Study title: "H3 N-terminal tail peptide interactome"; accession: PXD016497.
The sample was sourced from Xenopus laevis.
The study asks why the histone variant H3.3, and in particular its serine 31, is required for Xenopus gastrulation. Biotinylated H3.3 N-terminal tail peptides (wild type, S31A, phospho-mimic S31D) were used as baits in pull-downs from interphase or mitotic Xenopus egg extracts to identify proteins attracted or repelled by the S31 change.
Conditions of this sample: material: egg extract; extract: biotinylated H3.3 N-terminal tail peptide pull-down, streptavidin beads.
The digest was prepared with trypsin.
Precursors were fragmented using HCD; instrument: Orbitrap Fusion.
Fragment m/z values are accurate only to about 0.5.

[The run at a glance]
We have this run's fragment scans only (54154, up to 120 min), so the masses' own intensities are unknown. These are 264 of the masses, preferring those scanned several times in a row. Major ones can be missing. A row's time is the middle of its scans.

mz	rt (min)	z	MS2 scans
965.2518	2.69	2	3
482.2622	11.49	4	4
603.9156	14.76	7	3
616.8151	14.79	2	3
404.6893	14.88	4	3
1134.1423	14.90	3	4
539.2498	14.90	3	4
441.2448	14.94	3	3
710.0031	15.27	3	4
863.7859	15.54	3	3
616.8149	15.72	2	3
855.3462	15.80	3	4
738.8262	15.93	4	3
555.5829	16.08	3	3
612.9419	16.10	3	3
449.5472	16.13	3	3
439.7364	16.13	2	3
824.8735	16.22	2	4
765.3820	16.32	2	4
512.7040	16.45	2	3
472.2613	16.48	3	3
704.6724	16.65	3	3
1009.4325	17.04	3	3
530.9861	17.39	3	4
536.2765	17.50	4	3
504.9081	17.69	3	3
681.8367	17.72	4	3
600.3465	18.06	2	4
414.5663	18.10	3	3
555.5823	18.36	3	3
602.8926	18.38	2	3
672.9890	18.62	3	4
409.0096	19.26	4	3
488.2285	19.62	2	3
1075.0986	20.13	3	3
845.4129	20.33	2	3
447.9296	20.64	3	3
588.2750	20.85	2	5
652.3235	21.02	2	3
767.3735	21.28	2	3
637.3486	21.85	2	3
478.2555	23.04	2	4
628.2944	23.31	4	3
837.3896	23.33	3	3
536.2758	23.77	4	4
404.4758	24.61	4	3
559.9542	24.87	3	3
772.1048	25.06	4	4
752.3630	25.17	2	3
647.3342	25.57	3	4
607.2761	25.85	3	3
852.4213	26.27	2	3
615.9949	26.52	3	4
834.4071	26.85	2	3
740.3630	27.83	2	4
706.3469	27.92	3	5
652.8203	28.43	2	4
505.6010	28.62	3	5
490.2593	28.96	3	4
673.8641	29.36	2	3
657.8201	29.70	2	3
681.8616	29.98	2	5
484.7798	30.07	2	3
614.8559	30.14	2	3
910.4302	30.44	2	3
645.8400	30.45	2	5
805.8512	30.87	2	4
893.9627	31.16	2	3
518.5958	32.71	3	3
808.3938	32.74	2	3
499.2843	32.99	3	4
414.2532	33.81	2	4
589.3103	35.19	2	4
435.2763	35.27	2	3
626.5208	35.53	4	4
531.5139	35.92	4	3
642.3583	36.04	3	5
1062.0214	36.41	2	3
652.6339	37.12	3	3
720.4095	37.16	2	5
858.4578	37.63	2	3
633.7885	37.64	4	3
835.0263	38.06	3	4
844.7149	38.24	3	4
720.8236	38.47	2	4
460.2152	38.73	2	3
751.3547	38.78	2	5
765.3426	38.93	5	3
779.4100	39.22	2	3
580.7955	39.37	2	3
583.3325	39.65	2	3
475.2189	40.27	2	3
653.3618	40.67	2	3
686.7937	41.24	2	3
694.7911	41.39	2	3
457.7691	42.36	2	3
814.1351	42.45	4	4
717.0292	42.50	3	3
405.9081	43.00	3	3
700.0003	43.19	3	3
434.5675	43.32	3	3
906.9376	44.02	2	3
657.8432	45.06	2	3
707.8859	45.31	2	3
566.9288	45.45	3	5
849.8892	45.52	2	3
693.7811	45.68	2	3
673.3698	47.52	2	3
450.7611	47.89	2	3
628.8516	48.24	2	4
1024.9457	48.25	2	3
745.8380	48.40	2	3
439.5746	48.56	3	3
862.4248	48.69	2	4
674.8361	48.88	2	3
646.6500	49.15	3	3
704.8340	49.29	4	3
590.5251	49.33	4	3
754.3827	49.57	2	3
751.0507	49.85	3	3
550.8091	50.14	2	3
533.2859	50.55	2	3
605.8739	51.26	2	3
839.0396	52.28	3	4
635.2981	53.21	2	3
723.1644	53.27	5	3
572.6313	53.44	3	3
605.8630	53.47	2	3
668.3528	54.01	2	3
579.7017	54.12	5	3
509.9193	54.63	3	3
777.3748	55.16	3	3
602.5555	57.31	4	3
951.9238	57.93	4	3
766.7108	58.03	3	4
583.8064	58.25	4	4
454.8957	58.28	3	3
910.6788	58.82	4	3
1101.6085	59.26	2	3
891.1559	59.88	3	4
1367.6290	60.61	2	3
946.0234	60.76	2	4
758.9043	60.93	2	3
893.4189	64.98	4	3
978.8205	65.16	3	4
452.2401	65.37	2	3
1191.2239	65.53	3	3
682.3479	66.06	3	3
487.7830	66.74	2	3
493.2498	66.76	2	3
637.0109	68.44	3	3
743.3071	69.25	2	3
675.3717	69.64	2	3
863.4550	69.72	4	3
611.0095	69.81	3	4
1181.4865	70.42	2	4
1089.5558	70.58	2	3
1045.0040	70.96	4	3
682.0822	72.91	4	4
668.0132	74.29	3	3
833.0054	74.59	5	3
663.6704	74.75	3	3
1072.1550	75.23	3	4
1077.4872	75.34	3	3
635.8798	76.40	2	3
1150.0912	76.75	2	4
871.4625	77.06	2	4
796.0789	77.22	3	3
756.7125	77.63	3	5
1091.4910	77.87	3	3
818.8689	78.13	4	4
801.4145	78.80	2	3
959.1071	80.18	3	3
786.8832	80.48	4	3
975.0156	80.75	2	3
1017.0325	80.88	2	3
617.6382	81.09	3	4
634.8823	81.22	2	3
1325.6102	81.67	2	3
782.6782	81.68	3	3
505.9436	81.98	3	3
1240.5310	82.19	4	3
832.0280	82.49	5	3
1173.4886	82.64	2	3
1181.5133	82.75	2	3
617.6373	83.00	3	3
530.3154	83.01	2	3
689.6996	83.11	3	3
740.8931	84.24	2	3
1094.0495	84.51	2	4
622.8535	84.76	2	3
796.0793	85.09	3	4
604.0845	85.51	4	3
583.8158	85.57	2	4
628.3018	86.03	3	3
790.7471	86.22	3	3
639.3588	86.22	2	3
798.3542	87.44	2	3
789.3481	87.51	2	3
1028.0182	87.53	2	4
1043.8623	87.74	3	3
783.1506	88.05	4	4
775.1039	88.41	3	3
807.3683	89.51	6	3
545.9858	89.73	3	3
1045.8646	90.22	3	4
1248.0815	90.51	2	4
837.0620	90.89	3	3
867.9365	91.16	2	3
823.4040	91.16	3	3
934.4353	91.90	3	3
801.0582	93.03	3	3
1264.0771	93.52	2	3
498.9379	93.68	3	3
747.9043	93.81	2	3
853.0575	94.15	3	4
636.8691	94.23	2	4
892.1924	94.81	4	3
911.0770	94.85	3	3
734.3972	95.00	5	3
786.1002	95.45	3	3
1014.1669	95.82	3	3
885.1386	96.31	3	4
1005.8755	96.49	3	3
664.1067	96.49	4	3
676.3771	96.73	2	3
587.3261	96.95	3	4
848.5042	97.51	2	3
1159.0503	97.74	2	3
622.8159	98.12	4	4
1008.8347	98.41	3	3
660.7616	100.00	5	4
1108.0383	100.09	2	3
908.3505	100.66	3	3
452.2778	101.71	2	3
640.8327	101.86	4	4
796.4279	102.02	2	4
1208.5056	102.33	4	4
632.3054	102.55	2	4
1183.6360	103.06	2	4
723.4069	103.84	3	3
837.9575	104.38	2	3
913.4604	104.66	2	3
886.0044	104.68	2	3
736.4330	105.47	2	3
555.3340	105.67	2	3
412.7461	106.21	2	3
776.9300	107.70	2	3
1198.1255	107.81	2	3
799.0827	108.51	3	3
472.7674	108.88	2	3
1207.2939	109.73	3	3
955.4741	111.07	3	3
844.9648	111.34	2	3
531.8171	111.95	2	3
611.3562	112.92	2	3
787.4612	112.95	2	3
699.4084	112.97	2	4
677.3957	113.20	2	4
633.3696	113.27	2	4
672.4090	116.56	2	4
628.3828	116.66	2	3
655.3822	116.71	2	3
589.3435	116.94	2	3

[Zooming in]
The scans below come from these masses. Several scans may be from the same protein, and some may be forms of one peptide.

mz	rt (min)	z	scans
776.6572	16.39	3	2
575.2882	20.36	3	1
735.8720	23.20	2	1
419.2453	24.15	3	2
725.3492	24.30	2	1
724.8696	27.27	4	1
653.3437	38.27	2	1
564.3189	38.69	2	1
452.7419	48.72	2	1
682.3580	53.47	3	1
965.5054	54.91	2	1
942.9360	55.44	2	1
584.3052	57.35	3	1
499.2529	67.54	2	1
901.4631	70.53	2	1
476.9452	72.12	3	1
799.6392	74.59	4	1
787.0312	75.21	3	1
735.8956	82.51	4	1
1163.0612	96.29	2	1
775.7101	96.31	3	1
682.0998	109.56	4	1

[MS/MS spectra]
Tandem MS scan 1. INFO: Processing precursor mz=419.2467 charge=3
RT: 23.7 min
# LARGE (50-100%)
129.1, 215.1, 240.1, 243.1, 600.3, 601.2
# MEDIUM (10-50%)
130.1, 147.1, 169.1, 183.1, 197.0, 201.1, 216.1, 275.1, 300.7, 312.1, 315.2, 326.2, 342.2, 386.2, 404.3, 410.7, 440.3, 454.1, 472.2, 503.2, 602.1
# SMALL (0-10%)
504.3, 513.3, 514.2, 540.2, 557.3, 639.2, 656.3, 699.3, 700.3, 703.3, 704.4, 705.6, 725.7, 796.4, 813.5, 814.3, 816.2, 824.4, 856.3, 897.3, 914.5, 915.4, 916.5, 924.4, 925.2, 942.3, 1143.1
Plausible peptides:
1. LEVTNVPVEKK, 99%
Source protein: Transferrin receptor protein 1 (tfrc.L, A0A1L8G9X7)
Matched peaks:
| m/z | ion |
|---|---|
| 147.1 | y1+ |
| 275.1 | y2+ |
| 404.3 | y3+ |
| 503.2 | y4+ |
| 600.3 | y5+ |
| 300.7 | y5++ |
| 201.1 | y5+++ |
| 699.3 | y6+ |
| 813.5 | y7+ |
| 914.5 | y8+ |
| 243.1 | b2+ |
| 342.2 | b3+ |
| 557.3 | b5+ |
| 656.3 | b6+ |
| 129.1 | y1-H2O+ |
| 386.2 | y3-H2O+ |
| 796.4 | y7-NH3+ |
| 540.2 | b5-NH3+ |
| 639.2 | b6-NH3+ |
| 215.1 | a2+ |
| 504.3 | y4+ iso1 |
| 814.3 | y7+ iso1 |

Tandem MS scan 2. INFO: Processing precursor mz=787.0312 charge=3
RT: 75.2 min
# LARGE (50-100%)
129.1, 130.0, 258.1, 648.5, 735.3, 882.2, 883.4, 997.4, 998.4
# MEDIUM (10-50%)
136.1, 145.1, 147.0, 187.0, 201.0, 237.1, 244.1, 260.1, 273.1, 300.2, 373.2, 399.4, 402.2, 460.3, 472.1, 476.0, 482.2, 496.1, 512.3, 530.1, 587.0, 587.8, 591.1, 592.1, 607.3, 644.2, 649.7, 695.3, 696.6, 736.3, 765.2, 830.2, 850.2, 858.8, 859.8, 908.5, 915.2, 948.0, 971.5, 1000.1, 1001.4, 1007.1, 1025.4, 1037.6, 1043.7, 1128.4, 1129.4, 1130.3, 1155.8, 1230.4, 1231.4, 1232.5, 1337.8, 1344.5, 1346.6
Plausible peptides:
1. SGQEQIEDKDTMDFSGMSLIK, 99%
Source protein: Huntingtin-interacting protein 1-related protein (XELAEV_18010617mg, A0A974DUG8)
Matched peaks:
| m/z | ion |
|---|---|
| 147.0 | y1+ |
| 260.1 | y2+ |
| 373.2 | y3+ |
| 187.0 | y3++ |
| 460.3 | y4+ |
| 591.1 | y5+ |
| 648.5 | y6+ |
| 735.3 | y7+ |
| 882.2 | y8+ |
| 997.4 | y9+ |
| 1128.4 | y10+ |
| 1344.5 | y12+ |
| 858.8 | y15++ |
| 915.2 | y16++ |
| 1043.7 | y18++ |
| 696.6 | y18+++ |
| 145.1 | b2+ |
| 273.1 | b3+ |
| 402.2 | b4+ |
| 530.1 | b5+ |
| 129.1 | y1-H2O+ |
| 736.3 | y7+ iso1 |
| 1129.4 | y10+ iso1 |

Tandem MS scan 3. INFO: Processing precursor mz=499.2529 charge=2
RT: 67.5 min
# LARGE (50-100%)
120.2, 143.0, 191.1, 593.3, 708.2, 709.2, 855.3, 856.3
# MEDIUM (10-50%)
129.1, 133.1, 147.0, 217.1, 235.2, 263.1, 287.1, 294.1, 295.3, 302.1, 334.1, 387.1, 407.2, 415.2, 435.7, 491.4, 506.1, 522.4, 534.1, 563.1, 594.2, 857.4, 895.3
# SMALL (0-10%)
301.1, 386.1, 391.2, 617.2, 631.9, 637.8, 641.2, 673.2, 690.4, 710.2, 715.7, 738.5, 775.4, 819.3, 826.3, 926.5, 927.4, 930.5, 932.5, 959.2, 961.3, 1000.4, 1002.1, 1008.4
Plausible peptides:
1. AAFDADLFK, 99%
Source protein: Transferrin receptor protein 1 (tfrc.L, A0A1L8G9X7)
Matched peaks:
| m/z | ion |
|---|---|
| 147.0 | y1+ |
| 294.1 | y2+ |
| 407.2 | y3+ |
| 522.4 | y4+ |
| 593.3 | y5+ |
| 708.2 | y6+ |
| 855.3 | y7+ |
| 926.5 | y8+ |
| 143.0 | b2+ |
| 387.1 | b4-H2O+ |
| 120.2 | F immonium |
| 594.2 | y5+ iso1 |

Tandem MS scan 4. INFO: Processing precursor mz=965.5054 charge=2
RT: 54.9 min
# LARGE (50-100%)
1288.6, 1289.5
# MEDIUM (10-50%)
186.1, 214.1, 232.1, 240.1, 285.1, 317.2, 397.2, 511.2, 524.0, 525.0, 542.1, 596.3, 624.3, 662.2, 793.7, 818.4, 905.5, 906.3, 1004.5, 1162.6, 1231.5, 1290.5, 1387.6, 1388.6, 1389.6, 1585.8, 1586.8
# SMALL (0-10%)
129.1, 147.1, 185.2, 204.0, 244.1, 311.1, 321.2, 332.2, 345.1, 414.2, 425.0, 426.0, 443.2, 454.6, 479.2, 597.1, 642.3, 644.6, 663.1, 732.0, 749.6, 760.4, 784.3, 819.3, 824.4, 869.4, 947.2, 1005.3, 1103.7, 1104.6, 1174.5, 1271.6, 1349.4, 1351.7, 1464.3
Plausible peptides:
1. EQANVVGGAVVSGVNQVSSK via the M+1 peak, 90%
Matched peaks:
| m/z | ion |
|---|---|
| 147.1 | y1+ |
| 321.2 | y3+ |
| 662.2 | y6+ |
| 818.4 | y8+ |
| 905.5 | y9+ |
| 1004.5 | y10+ |
| 1103.7 | y11+ |
| 1174.5 | y12+ |
| 1231.5 | y13+ |
| 1288.6 | y14+ |
| 644.6 | y14++ |
| 1387.6 | y15+ |
| 443.2 | b4+ |
| 542.1 | b5+ |
| 1271.6 | y14-NH3+ |
| 240.1 | b2-H2O+ |
| 311.1 | b3-H2O+ |
| 425.0 | b4-H2O+ |
| 524.0 | b5-H2O+ |
| 624.3 | b6-NH3+ |
| 819.3 | y8+ iso1 |
| 1005.3 | y10+ iso1 |
| 1289.5 | y14+ iso1 |

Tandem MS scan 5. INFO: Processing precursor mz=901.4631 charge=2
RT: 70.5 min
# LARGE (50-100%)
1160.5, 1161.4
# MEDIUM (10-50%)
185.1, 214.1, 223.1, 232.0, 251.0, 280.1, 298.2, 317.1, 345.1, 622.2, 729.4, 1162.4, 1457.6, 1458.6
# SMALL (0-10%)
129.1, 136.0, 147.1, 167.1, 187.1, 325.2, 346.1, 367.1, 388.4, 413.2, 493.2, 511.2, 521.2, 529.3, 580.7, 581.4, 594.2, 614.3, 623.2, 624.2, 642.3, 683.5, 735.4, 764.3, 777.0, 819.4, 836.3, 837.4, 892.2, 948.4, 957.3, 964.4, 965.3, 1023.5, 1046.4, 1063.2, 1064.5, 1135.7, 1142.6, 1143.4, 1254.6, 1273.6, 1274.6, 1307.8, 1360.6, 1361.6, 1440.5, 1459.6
Plausible peptides:
1. SSGLPSIPVQTISSEDGK, 99%
Source protein: Transferrin receptor protein 1 (tfrc.L, A0A1L8G9X7)
Matched peaks:
| m/z | ion |
|---|---|
| 622.2 | y6+ |
| 735.4 | y7+ |
| 836.3 | y8+ |
| 964.4 | y9+ |
| 1160.5 | y11+ |
| 580.7 | y11++ |
| 1273.6 | y12+ |
| 1360.6 | y13+ |
| 1457.6 | y14+ |
| 729.4 | y14++ |
| 232.0 | b3+ |
| 345.1 | b4+ |
| 529.3 | b6+ |
| 642.3 | b7+ |
| 129.1 | y1-H2O+ |
| 1046.4 | y10-NH3+ |
| 1142.6 | y11-H2O+ |
| 214.1 | b3-H2O+ |
| 511.2 | b6-H2O+ |
| 624.2 | b7-H2O+ |
| 948.4 | b10-H2O+ |
| 317.1 | a4+ |
| 614.3 | a7+ |
| 623.2 | y6+ iso1 |
| 965.3 | y9+ iso1 |
| 1161.4 | y11+ iso1 |
| 1274.6 | y12+ iso1 |
| 1361.6 | y13+ iso1 |
| 1458.6 | y14+ iso1 |

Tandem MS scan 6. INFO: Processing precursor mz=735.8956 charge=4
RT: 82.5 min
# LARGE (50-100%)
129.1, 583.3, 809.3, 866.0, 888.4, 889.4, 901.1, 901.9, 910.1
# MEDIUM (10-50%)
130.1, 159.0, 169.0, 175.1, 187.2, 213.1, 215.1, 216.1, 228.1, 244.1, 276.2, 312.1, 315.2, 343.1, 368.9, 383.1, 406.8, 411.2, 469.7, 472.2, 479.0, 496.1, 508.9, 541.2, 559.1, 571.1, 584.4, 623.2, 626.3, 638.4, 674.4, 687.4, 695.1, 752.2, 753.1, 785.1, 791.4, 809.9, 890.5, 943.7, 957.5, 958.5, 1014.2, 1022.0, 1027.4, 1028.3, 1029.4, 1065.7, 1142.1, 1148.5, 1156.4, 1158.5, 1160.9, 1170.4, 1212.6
Plausible peptides:
1. PVDVSQWSGALALNEVEEKPAHPLVVR, 99%
Source protein: Phosphatidylethanolamine-binding protein 1 (XELAEV_18007898mg, A0A974I5U0)
Matched peaks:
| m/z | ion |
|---|---|
| 175.1 | y1+ |
| 187.2 | y3++ |
| 583.3 | y5+ |
| 791.4 | y7+ |
| 888.4 | y8+ |
| 508.9 | y9++ |
| 687.4 | y12++ |
| 752.2 | y13++ |
| 809.3 | y14++ |
| 866.0 | y15++ |
| 901.1 | y16++ |
| 957.5 | y17++ |
| 1022.0 | y19++ |
| 1158.5 | y21++ |
| 312.1 | b3+ |
| 411.2 | b4+ |
| 626.3 | b6+ |
| 406.8 | b7++ |
| 1027.4 | b10+ |
| 169.0 | a2+ |
| 383.1 | a4+ |
| 159.0 | W immonium |
| 584.4 | y5+ iso1 |
| 1028.3 | b10+ iso1 |

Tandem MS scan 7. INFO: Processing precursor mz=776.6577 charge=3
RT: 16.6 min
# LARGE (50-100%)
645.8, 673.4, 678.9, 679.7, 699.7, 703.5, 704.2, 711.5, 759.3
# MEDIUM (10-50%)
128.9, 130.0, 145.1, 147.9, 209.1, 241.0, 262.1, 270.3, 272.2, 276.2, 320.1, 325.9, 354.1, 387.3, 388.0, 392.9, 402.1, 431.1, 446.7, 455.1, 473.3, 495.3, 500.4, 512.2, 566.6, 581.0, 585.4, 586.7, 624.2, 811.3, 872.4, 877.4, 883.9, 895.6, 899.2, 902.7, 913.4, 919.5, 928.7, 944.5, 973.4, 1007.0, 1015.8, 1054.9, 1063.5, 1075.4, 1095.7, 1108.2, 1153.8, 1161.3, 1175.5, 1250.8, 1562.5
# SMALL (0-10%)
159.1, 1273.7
Plausible peptides: no reliable match

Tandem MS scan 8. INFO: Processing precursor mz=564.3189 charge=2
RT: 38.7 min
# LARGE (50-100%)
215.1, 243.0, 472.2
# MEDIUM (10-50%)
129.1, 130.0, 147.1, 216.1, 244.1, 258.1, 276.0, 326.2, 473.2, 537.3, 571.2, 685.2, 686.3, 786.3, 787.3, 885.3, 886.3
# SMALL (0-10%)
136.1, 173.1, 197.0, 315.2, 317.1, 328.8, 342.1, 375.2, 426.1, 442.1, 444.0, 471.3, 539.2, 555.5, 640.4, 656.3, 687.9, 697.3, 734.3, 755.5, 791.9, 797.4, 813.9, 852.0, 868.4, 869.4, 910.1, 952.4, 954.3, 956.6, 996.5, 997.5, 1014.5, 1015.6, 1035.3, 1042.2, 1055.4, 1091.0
Compared with scan 1, this peptide measures about 128.10 Da lighter. The peaks in common include scan 1's b2+, b3+, b6+ and y1+. Shifted by that mass: that scan's y3+ to 276.0 (y2+ here), y4+ to 375.2 (y3+ here), y5+ to 472.2 (y4+ here), y6+ to 571.2 (y5+ here), y7+ to 685.2 (y6+ here).
Plausible peptides:
1. LEVTNVPVEK, 99%
Source protein: Transferrin receptor protein 1 (tfrc.L, A0A1L8G9X7)
Matched peaks:
| m/z | ion |
|---|---|
| 147.1 | y1+ |
| 276.0 | y2+ |
| 375.2 | y3+ |
| 472.2 | y4+ |
| 571.2 | y5+ |
| 685.2 | y6+ |
| 786.3 | y7+ |
| 885.3 | y8+ |
| 1014.5 | y9+ |
| 243.0 | b2+ |
| 342.1 | b3+ |
| 656.3 | b6+ |
| 129.1 | y1-H2O+ |
| 258.1 | y2-H2O+ |
| 868.4 | y8-NH3+ |
| 996.5 | y9-H2O+ |
| 997.5 | y9-NH3+ |
| 539.2 | b5-H2O+ |
| 215.1 | a2+ |
| 555.5 | p-H2O++ |
| 473.2 | y4+ iso1 |
| 686.3 | y6+ iso1 |
| 787.3 | y7+ iso1 |
| 886.3 | y8+ iso1 |
| 1015.6 | y9+ iso1 |

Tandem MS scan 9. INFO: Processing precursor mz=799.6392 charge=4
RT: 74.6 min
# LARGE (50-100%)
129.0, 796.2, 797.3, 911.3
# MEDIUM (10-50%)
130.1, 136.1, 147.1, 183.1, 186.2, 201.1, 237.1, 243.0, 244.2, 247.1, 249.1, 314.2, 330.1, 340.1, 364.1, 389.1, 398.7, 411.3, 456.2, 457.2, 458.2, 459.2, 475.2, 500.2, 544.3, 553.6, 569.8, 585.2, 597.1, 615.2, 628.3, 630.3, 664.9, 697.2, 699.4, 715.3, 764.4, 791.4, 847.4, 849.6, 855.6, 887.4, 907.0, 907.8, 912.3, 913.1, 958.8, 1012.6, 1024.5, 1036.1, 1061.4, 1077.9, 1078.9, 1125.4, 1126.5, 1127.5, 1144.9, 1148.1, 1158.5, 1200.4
Plausible peptides:
1. NKEQNEKLLTEEAAVDEETLDPNQYFK, 99%
Source protein: Lysine--tRNA ligase (kars1.L, Q801R2)
Matched peaks:
| m/z | ion |
|---|---|
| 147.1 | y1+ |
| 457.2 | y3+ |
| 585.2 | y4+ |
| 699.4 | y5+ |
| 796.2 | y6+ |
| 398.7 | y6++ |
| 911.3 | y7+ |
| 456.2 | y7++ |
| 1024.5 | y8+ |
| 1125.4 | y9+ |
| 243.0 | b2+ |
| 500.2 | b4+ |
| 764.4 | b13++ |
| 849.6 | b15++ |
| 907.0 | b16++ |
| 1036.1 | b18++ |
| 1200.4 | b21++ |
| 129.0 | y1-H2O+ |
| 597.1 | b5-NH3+ |
| 136.1 | Y immonium |
| 912.3 | y7+ iso1 |

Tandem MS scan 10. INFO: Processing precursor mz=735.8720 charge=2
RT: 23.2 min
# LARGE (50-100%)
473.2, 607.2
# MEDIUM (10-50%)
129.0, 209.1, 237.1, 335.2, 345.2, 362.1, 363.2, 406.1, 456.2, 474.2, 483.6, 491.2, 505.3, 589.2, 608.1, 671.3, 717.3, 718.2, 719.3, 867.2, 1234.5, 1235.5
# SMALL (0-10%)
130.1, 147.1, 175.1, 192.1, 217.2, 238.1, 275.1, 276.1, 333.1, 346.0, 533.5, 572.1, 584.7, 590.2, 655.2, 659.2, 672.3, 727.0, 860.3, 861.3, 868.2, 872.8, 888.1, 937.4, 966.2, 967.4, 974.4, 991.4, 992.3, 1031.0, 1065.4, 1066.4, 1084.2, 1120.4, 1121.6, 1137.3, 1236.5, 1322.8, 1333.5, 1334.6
Plausible peptides:
1. HVNEMAANVVASTK, 99%
Source protein: Huntingtin-interacting protein 1-related protein (XELAEV_18010617mg, A0A974DUG8)
Matched peaks:
| m/z | ion |
|---|---|
| 147.1 | y1+ |
| 335.2 | y3+ |
| 406.1 | y4+ |
| 505.3 | y5+ |
| 718.2 | y7+ |
| 860.3 | y9+ |
| 991.4 | y10+ |
| 1120.4 | y11+ |
| 1234.5 | y12+ |
| 1333.5 | y13+ |
| 237.1 | b2+ |
| 867.2 | b8+ |
| 966.2 | b9+ |
| 483.6 | b9++ |
| 1065.4 | b10+ |
| 533.5 | b10++ |
| 129.0 | y1-H2O+ |
| 974.4 | y10-NH3+ |
| 333.1 | b3-H2O+ |
| 209.1 | a2+ |
| 727.0 | p-H2O++ |
| 719.3 | y7+ iso1 |
| 861.3 | y9+ iso1 |
| 868.2 | b8+ iso1 |
| 992.3 | y10+ iso1 |
| 1066.4 | b10+ iso1 |
| 1121.6 | y11+ iso1 |
| 1235.5 | y12+ iso1 |

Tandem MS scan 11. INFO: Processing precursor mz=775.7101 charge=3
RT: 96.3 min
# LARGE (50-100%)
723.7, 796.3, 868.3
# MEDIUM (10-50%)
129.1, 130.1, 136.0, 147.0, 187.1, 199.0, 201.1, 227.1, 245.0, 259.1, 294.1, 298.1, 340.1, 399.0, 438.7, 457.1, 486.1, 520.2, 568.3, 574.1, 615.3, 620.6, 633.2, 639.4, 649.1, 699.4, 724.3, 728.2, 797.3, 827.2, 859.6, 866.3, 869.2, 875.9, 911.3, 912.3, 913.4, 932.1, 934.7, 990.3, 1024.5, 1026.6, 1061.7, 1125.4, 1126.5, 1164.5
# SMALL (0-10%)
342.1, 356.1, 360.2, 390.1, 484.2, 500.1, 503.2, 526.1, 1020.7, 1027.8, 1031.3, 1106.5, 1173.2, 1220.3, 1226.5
Compared with scan 9, this peptide measures about 870.42 Da lighter. Shared peaks include scan 9's y1+, y6+, y7+, y8+ and y9+.
Plausible peptides:
1. LLTEEAAVDEETLDPNQYFK, 99%
Source protein: Lysine--tRNA ligase (kars1.L, Q801R2)
Matched peaks:
| m/z | ion |
|---|---|
| 147.0 | y1+ |
| 294.1 | y2+ |
| 796.3 | y6+ |
| 911.3 | y7+ |
| 1024.5 | y8+ |
| 1125.4 | y9+ |
| 1106.5 | y19++ |
| 227.1 | b2+ |
| 728.2 | b7+ |
| 827.2 | b8+ |
| 129.1 | y1-H2O+ |
| 199.0 | a2+ |
| 457.1 | y3+ or b4+ |
| 934.7 | y16++ or b17++ |
| 136.0 | Y immonium |
| 797.3 | y6+ iso1 |
| 912.3 | y7+ iso1 |
| 1126.5 | y9+ iso1 |

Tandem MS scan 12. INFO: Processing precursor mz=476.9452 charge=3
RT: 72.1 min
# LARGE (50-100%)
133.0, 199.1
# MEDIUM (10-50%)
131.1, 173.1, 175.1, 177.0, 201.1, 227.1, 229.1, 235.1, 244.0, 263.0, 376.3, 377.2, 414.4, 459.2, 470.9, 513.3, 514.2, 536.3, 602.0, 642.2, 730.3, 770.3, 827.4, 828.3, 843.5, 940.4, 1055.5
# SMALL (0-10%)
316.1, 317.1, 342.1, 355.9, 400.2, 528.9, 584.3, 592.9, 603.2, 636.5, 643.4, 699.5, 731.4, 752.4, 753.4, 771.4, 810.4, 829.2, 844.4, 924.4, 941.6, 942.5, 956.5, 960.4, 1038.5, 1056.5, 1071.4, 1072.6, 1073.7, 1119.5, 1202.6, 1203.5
Plausible peptides:
1. IIFDLGQELRPK, 99%
Source protein: Huntingtin-interacting protein 1-related protein (XELAEV_18010617mg, A0A974DUG8)
Matched peaks:
| m/z | ion |
|---|---|
| 244.0 | y2+ |
| 400.2 | y3+ |
| 513.3 | y4+ |
| 770.3 | y6+ |
| 827.4 | y7+ |
| 414.4 | y7++ |
| 940.4 | y8+ |
| 1055.5 | y9+ |
| 1202.6 | y10+ |
| 602.0 | y10++ |
| 227.1 | b2+ |
| 459.2 | b8++ |
| 752.4 | y6-H2O+ |
| 810.4 | y7-NH3+ |
| 1038.5 | y9-NH3+ |
| 592.9 | y10-H2O++ |
| 199.1 | a2+ |
| 584.3 | b10-H2O++ or b5-H2O+ |
| 642.2 | y5+ or b11++ |
| 771.4 | y6+ iso1 |
| 828.3 | y7+ iso1 |
| 1056.5 | y9+ iso1 |

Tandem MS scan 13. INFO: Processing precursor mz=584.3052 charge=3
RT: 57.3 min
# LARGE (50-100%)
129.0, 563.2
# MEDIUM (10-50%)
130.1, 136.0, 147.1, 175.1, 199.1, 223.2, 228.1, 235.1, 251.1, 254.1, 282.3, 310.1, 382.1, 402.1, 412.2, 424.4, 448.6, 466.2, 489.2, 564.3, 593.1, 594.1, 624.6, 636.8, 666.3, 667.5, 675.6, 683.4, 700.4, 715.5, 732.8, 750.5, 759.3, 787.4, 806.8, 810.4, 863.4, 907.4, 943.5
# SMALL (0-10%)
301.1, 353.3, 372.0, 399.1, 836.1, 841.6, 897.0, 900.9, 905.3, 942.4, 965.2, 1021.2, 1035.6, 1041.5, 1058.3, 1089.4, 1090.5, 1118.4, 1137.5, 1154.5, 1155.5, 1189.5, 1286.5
Plausible peptides:
1. SSLNPDAKEFVPGVKY, 99%
Source protein: Polyadenylate-binding protein-interacting protein 2B (XELAEV_18008780mg, A0A974HZY9)
Matched peaks:
| m/z | ion |
|---|---|
| 310.1 | y2+ |
| 466.2 | y4+ |
| 563.2 | y5+ |
| 282.3 | y5++ |
| 1137.5 | y10+ |
| 675.6 | y12++ |
| 732.8 | y13++ |
| 175.1 | b2+ |
| 402.1 | b4+ |
| 942.4 | b9+ |
| 1089.4 | b10+ |
| 147.1 | a2+ |
| 136.0 | Y immonium |
| 564.3 | y5+ iso1 |

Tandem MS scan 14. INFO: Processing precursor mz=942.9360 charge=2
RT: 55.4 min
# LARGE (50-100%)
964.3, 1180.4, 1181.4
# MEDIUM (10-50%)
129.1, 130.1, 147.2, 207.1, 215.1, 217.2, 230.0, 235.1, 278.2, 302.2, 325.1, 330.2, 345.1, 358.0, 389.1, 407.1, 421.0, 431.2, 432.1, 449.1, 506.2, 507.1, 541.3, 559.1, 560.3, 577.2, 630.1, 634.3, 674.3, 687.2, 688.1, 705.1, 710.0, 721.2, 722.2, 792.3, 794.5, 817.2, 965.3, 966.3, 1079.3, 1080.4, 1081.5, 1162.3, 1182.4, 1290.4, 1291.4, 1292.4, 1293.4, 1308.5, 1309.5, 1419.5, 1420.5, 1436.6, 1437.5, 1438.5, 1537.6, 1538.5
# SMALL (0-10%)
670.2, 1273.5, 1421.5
Plausible peptides:
1. FSLTQQTDGDASQVEMK, 99%
Source protein: Transferrin receptor protein 1 (tfrc.L, A0A1L8G9X7)
Matched peaks:
| m/z | ion |
|---|---|
| 147.2 | y1+ |
| 278.2 | y2+ |
| 407.1 | y3+ |
| 506.2 | y4+ |
| 634.3 | y5+ |
| 721.2 | y6+ |
| 792.3 | y7+ |
| 964.3 | y9+ |
| 1079.3 | y10+ |
| 1180.4 | y11+ |
| 1308.5 | y12+ |
| 1436.6 | y13+ |
| 1537.6 | y14+ |
| 235.1 | b2+ |
| 449.1 | b4+ |
| 577.2 | b5+ |
| 705.1 | b6+ |
| 129.1 | y1-H2O+ |
| 389.1 | y3-H2O+ |
| 1290.4 | y12-H2O+ |
| 1291.4 | y12-NH3+ |
| 1419.5 | y13-NH3+ |
| 330.2 | b3-H2O+ |
| 431.2 | b4-H2O+ |
| 559.1 | b5-H2O+ |
| 687.2 | b6-H2O+ |
| 688.1 | b6-NH3+ |
| 207.1 | a2+ |
| 507.1 | y4+ iso1 |
| 965.3 | y9+ iso1 |
| 1080.4 | y10+ iso1 |
| 1181.4 | y11+ iso1 |
| 1292.4 | y12-NH3+ iso1 |
| 1309.5 | y12+ iso1 |
| 1420.5 | y13-NH3+ iso1 |
| 1437.5 | y13+ iso1 |
| 1538.5 | y14+ iso1 |

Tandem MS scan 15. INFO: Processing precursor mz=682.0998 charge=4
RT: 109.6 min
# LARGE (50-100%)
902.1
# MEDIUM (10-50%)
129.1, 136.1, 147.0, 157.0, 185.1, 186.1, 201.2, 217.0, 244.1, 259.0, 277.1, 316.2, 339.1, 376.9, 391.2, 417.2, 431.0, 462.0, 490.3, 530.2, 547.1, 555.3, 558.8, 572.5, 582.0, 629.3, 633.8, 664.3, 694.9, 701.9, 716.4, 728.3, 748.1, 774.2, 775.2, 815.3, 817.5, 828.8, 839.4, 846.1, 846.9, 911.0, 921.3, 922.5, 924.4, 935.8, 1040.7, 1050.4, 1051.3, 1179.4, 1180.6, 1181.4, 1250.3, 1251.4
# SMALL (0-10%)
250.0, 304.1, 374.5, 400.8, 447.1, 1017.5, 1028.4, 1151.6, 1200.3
Plausible peptides:
1. IYNVFGVIQGFEQSDHYVVVGAQR, 99%
Source protein: Transferrin receptor protein 1 (tfrc.L, A0A1L8G9X7)
Matched peaks:
| m/z | ion |
|---|---|
| 431.0 | y4+ |
| 530.2 | y5+ |
| 629.3 | y6+ |
| 728.3 | y7+ |
| 1028.4 | y9+ |
| 846.9 | y15++ |
| 277.1 | b2+ |
| 391.2 | b3+ |
| 490.3 | b4+ |
| 157.0 | y1-H2O+ |
| 259.0 | b2-H2O+ |
| 1017.5 | b9-NH3+ |
| 136.1 | Y immonium |

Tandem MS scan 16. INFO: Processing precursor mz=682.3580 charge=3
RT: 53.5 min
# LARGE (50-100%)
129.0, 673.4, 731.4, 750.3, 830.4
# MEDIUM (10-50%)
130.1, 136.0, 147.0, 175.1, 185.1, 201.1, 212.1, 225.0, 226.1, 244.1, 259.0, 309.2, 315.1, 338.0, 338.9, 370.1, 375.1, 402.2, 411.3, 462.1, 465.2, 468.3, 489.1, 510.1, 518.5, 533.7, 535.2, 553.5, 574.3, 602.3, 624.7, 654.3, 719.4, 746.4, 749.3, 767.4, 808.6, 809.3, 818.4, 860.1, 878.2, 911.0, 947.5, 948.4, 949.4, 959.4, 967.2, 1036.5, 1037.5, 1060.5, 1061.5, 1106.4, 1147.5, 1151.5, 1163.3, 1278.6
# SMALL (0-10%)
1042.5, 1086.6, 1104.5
Plausible peptides:
1. SHLNTTLMSLEVEKDSLK, 99%
Source protein: Huntingtin-interacting protein 1-related protein (XELAEV_18010617mg, A0A974DUG8)
Matched peaks:
| m/z | ion |
|---|---|
| 147.0 | y1+ |
| 462.1 | y4+ |
| 719.4 | y6+ |
| 818.4 | y7+ |
| 947.5 | y8+ |
| 1060.5 | y9+ |
| 1147.5 | y10+ |
| 574.3 | y10++ |
| 1278.6 | y11+ |
| 911.0 | y16++ |
| 225.0 | b2+ |
| 338.0 | b3+ |
| 654.3 | b6+ |
| 767.4 | b7+ |
| 129.0 | y1-H2O+ |
| 1042.5 | y9-H2O+ |
| 535.2 | b5-H2O+ |
| 749.3 | b7-H2O+ |
| 750.3 | b7-NH3+ |
| 948.4 | y8+ iso1 |
| 1061.5 | y9+ iso1 |

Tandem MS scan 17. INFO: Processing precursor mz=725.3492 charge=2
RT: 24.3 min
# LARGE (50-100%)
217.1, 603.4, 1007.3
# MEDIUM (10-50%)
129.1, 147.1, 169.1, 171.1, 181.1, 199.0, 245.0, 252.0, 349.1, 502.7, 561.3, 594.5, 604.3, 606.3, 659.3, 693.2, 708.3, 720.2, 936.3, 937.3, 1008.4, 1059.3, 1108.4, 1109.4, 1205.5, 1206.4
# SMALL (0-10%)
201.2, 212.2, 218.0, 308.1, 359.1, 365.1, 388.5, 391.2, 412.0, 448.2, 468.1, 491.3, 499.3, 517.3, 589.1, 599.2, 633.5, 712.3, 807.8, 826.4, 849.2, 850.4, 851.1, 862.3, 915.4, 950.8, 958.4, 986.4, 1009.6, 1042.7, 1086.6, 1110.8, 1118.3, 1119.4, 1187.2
Plausible peptides:
1. IMPTASENSAVSDK, 99%
Source protein: Lipopolysaccharide-responsive and beige-like anchor protein isoform X1 (LOC108699406, A0A8J1MUL7)
Matched peaks:
| m/z | ion |
|---|---|
| 147.1 | y1+ |
| 349.1 | y3+ |
| 448.2 | y4+ |
| 606.3 | y6+ |
| 720.2 | y7+ |
| 849.2 | y8+ |
| 936.3 | y9+ |
| 1007.3 | y10+ |
| 1108.4 | y11+ |
| 1205.5 | y12+ |
| 603.4 | y12++ |
| 245.0 | b2+ |
| 129.1 | y1-H2O+ |
| 589.1 | y6-NH3+ |
| 712.3 | b7-H2O+ |
| 217.1 | a2+ |
| 937.3 | y9+ iso1 |
| 1008.4 | y10+ iso1 |
| 1109.4 | y11+ iso1 |

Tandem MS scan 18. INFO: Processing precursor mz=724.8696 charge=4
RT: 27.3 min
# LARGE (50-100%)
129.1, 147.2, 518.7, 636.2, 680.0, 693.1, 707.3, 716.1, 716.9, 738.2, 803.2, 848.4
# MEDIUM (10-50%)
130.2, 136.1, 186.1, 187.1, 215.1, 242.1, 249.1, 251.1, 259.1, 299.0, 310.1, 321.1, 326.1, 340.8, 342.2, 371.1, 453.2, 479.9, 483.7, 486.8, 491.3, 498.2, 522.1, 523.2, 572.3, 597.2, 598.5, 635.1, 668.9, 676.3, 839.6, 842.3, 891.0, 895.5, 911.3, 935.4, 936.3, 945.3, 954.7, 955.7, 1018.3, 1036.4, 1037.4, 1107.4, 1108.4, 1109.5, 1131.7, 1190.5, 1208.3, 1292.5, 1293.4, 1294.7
Plausible peptides:
1. LTLGHIPKQETGTVEGQATSGEEEEKK, 99%
Source protein: Density-regulated protein (denr, Q6GLZ1)
Matched peaks:
| m/z | ion |
|---|---|
| 147.2 | y1+ |
| 848.4 | y7+ |
| 935.4 | y8+ |
| 1036.4 | y9+ |
| 518.7 | y9++ |
| 1107.4 | y10+ |
| 1292.5 | y12+ |
| 839.6 | y16++ |
| 954.7 | y18++ |
| 1131.7 | y21++ |
| 215.1 | b2+ |
| 522.1 | b5+ |
| 738.2 | b14++ |
| 803.2 | b15++ |
| 895.5 | b17++ |
| 129.1 | y1-H2O+ |
| 1018.3 | y9-H2O+ |
| 310.1 | b3-H2O+ |
| 187.1 | a2+ |
| 680.0 | b13-H2O++ or y19+++ |
| 1109.5 | b22-NH3++ or b22-H2O++ |
| 936.3 | y8+ iso1 |
| 1037.4 | y9+ iso1 |
| 1108.4 | y10+ iso1 |
| 1293.4 | y12+ iso1 |

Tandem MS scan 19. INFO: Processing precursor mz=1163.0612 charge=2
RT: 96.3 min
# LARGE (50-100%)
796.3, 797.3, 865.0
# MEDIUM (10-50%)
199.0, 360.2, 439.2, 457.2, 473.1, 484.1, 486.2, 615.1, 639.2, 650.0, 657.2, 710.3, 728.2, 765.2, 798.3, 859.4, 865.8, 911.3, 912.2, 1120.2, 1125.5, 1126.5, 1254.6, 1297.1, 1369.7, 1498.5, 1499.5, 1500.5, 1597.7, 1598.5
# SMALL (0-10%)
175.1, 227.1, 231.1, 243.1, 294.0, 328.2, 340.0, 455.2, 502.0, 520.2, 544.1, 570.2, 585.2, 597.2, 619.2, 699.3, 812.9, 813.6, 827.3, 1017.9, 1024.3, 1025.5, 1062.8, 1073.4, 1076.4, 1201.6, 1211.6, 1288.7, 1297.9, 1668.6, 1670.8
Same neutral mass as scan 11, in a different charge state and at about the same time. Shared peaks include scan 11's b2+, b7+, b8+, y2+, y6+, y7+, y8+ and y9+.
Plausible peptides:
1. LLTEEAAVDEETLDPNQYFK, 99%
Source protein: Lysine--tRNA ligase (kars1.L, Q801R2)
Matched peaks:
| m/z | ion |
|---|---|
| 294.0 | y2+ |
| 585.2 | y4+ |
| 699.3 | y5+ |
| 796.3 | y6+ |
| 911.3 | y7+ |
| 1024.3 | y8+ |
| 1125.5 | y9+ |
| 1254.6 | y10+ |
| 1498.5 | y12+ |
| 1597.7 | y13+ |
| 1668.6 | y14+ |
| 227.1 | b2+ |
| 328.2 | b3+ |
| 657.2 | b6+ |
| 728.2 | b7+ |
| 827.3 | b8+ |
| 439.2 | b4-H2O+ |
| 639.2 | b6-H2O+ |
| 710.3 | b7-H2O+ |
| 199.0 | a2+ |
| 457.2 | b4+ or y3+ |
| 797.3 | y6+ iso1 |
| 912.2 | y7+ iso1 |
| 1025.5 | y8+ iso1 |
| 1126.5 | y9+ iso1 |
| 1499.5 | y12+ iso1 |

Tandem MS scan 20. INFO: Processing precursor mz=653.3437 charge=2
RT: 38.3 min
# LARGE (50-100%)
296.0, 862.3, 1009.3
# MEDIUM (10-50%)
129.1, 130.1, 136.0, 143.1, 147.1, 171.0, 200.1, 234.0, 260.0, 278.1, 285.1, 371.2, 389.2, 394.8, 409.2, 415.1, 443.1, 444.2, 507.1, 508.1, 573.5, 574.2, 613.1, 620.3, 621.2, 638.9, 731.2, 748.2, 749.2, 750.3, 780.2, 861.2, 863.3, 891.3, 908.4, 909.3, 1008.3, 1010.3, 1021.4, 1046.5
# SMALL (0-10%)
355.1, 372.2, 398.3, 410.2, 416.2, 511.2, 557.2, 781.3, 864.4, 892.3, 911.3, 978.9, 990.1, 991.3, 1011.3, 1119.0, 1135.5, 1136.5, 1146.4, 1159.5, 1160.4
Plausible peptides:
1. GINIQENQYVK, 90%
Source protein: Protein pelota homolog (pelo, Q5U567)
Matched peaks:
| m/z | ion |
|---|---|
| 147.1 | y1+ |
| 409.2 | y3+ |
| 780.2 | y6+ |
| 908.4 | y7+ |
| 1021.4 | y8+ |
| 511.2 | y8++ |
| 1135.5 | y9+ |
| 171.0 | b2+ |
| 285.1 | b3+ |
| 398.3 | b4+ |
| 1159.5 | b10+ |
| 129.1 | y1-H2O+ |
| 891.3 | y7-NH3+ |
| 143.1 | a2+ |
| 136.0 | Y immonium |
| 781.3 | y6+ iso1 |
| 892.3 | y7-NH3+ iso1 |
| 909.3 | y7+ iso1 |

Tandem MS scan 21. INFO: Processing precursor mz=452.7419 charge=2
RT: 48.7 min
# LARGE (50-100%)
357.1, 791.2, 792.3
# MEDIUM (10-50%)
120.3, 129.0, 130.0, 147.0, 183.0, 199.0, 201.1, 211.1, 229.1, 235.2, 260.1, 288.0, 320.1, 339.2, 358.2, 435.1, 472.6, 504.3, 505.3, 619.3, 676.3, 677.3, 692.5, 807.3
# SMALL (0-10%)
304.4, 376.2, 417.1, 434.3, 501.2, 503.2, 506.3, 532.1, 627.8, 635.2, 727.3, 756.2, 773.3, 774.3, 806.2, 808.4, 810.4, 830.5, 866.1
Plausible peptides:
1. IDGDFPLK, 99%
Source protein: Density-regulated protein (denr, Q6GLZ1)
Matched peaks:
| m/z | ion |
|---|---|
| 147.0 | y1+ |
| 260.1 | y2+ |
| 357.1 | y3+ |
| 504.3 | y4+ |
| 619.3 | y5+ |
| 676.3 | y6+ |
| 791.2 | y7+ |
| 229.1 | b2+ |
| 129.0 | y1-H2O+ |
| 773.3 | y7-H2O+ |
| 774.3 | y7-NH3+ |
| 211.1 | b2-H2O+ |
| 201.1 | a2+ |
| 358.2 | y3+ iso1 |

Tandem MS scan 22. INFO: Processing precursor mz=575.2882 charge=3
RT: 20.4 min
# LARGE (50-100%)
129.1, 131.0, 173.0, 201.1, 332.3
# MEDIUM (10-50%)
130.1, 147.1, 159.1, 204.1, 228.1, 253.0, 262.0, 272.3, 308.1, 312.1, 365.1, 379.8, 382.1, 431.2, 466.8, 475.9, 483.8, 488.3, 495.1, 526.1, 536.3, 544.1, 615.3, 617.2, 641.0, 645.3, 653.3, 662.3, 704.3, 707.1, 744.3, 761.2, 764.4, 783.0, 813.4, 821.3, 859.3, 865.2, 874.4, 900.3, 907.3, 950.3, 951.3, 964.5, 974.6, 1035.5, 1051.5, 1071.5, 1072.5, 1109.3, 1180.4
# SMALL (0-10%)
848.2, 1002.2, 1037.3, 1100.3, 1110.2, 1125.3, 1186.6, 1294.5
Plausible peptides:
1. SAIEHDPDEDALVKGK, 99%
Source protein: Lipopolysaccharide-responsive and beige-like anchor protein isoform X1 (LOC108699406, A0A8J1MUL7)
Matched peaks:
| m/z | ion |
|---|---|
| 147.1 | y1+ |
| 204.1 | y2+ |
| 332.3 | y3+ |
| 431.2 | y4+ |
| 544.1 | y5+ |
| 615.3 | y6+ |
| 308.1 | y6++ |
| 859.3 | y8+ |
| 974.6 | y9+ |
| 1071.5 | y10+ |
| 536.3 | y10++ |
| 1186.6 | y11+ |
| 662.3 | y12++ |
| 159.1 | b2+ |
| 272.3 | b3+ |
| 653.3 | b6+ |
| 865.2 | b8+ |
| 1109.3 | b10+ |
| 1180.4 | b11+ |
| 761.2 | b14++ |
| 129.1 | y1-H2O+ |
| 131.0 | a2+ |
| 1072.5 | y10+ iso1 |
| 1110.2 | b10+ iso1 |

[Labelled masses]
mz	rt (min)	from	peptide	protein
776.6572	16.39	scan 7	unknown	-
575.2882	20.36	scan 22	SAIEHDPDEDALVKGK	Lipopolysaccharide-responsive and beige-like anchor protein isoform X1 (A0A8J1MUL7)
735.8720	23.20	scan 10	HVNEMAANVVASTK	Huntingtin-interacting protein 1-related protein (A0A974DUG8)
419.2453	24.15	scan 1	LEVTNVPVEKK	tfrc.L
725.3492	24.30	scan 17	IMPTASENSAVSDK	Lipopolysaccharide-responsive and beige-like anchor protein isoform X1 (A0A8J1MUL7)
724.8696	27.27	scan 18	LTLGHIPKQETGTVEGQATSGEEEEKK	denr
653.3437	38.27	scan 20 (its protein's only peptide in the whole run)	GINIQENQYVK	pelo (rests on one peptide)
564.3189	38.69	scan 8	LEVTNVPVEK	tfrc.L
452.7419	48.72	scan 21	IDGDFPLK	denr
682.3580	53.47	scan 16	SHLNTTLMSLEVEKDSLK	Huntingtin-interacting protein 1-related protein (A0A974DUG8)
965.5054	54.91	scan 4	EQANVVGGAVVSGVNQVSSK via the M+1 peak	-
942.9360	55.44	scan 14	FSLTQQTDGDASQVEMK	tfrc.L
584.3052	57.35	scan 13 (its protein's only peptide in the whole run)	SSLNPDAKEFVPGVKY	Polyadenylate-binding protein-interacting protein 2B (A0A974HZY9) (rests on one peptide)
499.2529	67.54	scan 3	AAFDADLFK	tfrc.L
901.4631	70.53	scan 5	SSGLPSIPVQTISSEDGK	tfrc.L
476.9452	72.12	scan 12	IIFDLGQELRPK	Huntingtin-interacting protein 1-related protein (A0A974DUG8)
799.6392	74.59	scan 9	NKEQNEKLLTEEAAVDEETLDPNQYFK	kars1.L
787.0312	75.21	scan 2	SGQEQIEDKDTMDFSGMSLIK	Huntingtin-interacting protein 1-related protein (A0A974DUG8)
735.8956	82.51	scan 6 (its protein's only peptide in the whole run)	PVDVSQWSGALALNEVEEKPAHPLVVR	Phosphatidylethanolamine-binding protein 1 (A0A974I5U0) (rests on one peptide)
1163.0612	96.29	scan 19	LLTEEAAVDEETLDPNQYFK	kars1.L
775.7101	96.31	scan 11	LLTEEAAVDEETLDPNQYFK	kars1.L
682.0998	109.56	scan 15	IYNVFGVIQGFEQSDHYVVVGAQR	tfrc.L

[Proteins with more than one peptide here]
- Scans 1, 3, 5, 8, 14 and 15: 6 peptides of Transferrin receptor protein 1 (tfrc.L, A0A1L8G9X7). These scans cover residues 22-38, 336-353, 386-420 and 739-747 of its 775 residues.
- Scans 2, 10, 12 and 16: 4 peptides of Huntingtin-interacting protein 1-related protein (XELAEV_18010617mg, A0A974DUG8). These scans cover residues 544-561, 760-771 and 942-976 of its 1064 residues.
- Scans 9, 11 and 19: 2 peptides of Lysine--tRNA ligase (kars1.L, Q801R2). These scans cover residues 65-91 of its 605 residues.
- Scans 17 and 22: 2 peptides of Lipopolysaccharide-responsive and beige-like anchor protein isoform X1 (LOC108699406, A0A8J1MUL7). These scans cover residues 1105-1118 and 1978-1993 of its 2824 residues.
- Scans 18 and 21: 2 peptides of Density-regulated protein (denr, Q6GLZ1). These scans cover residues 23-30 and 68-94 of its 198 residues.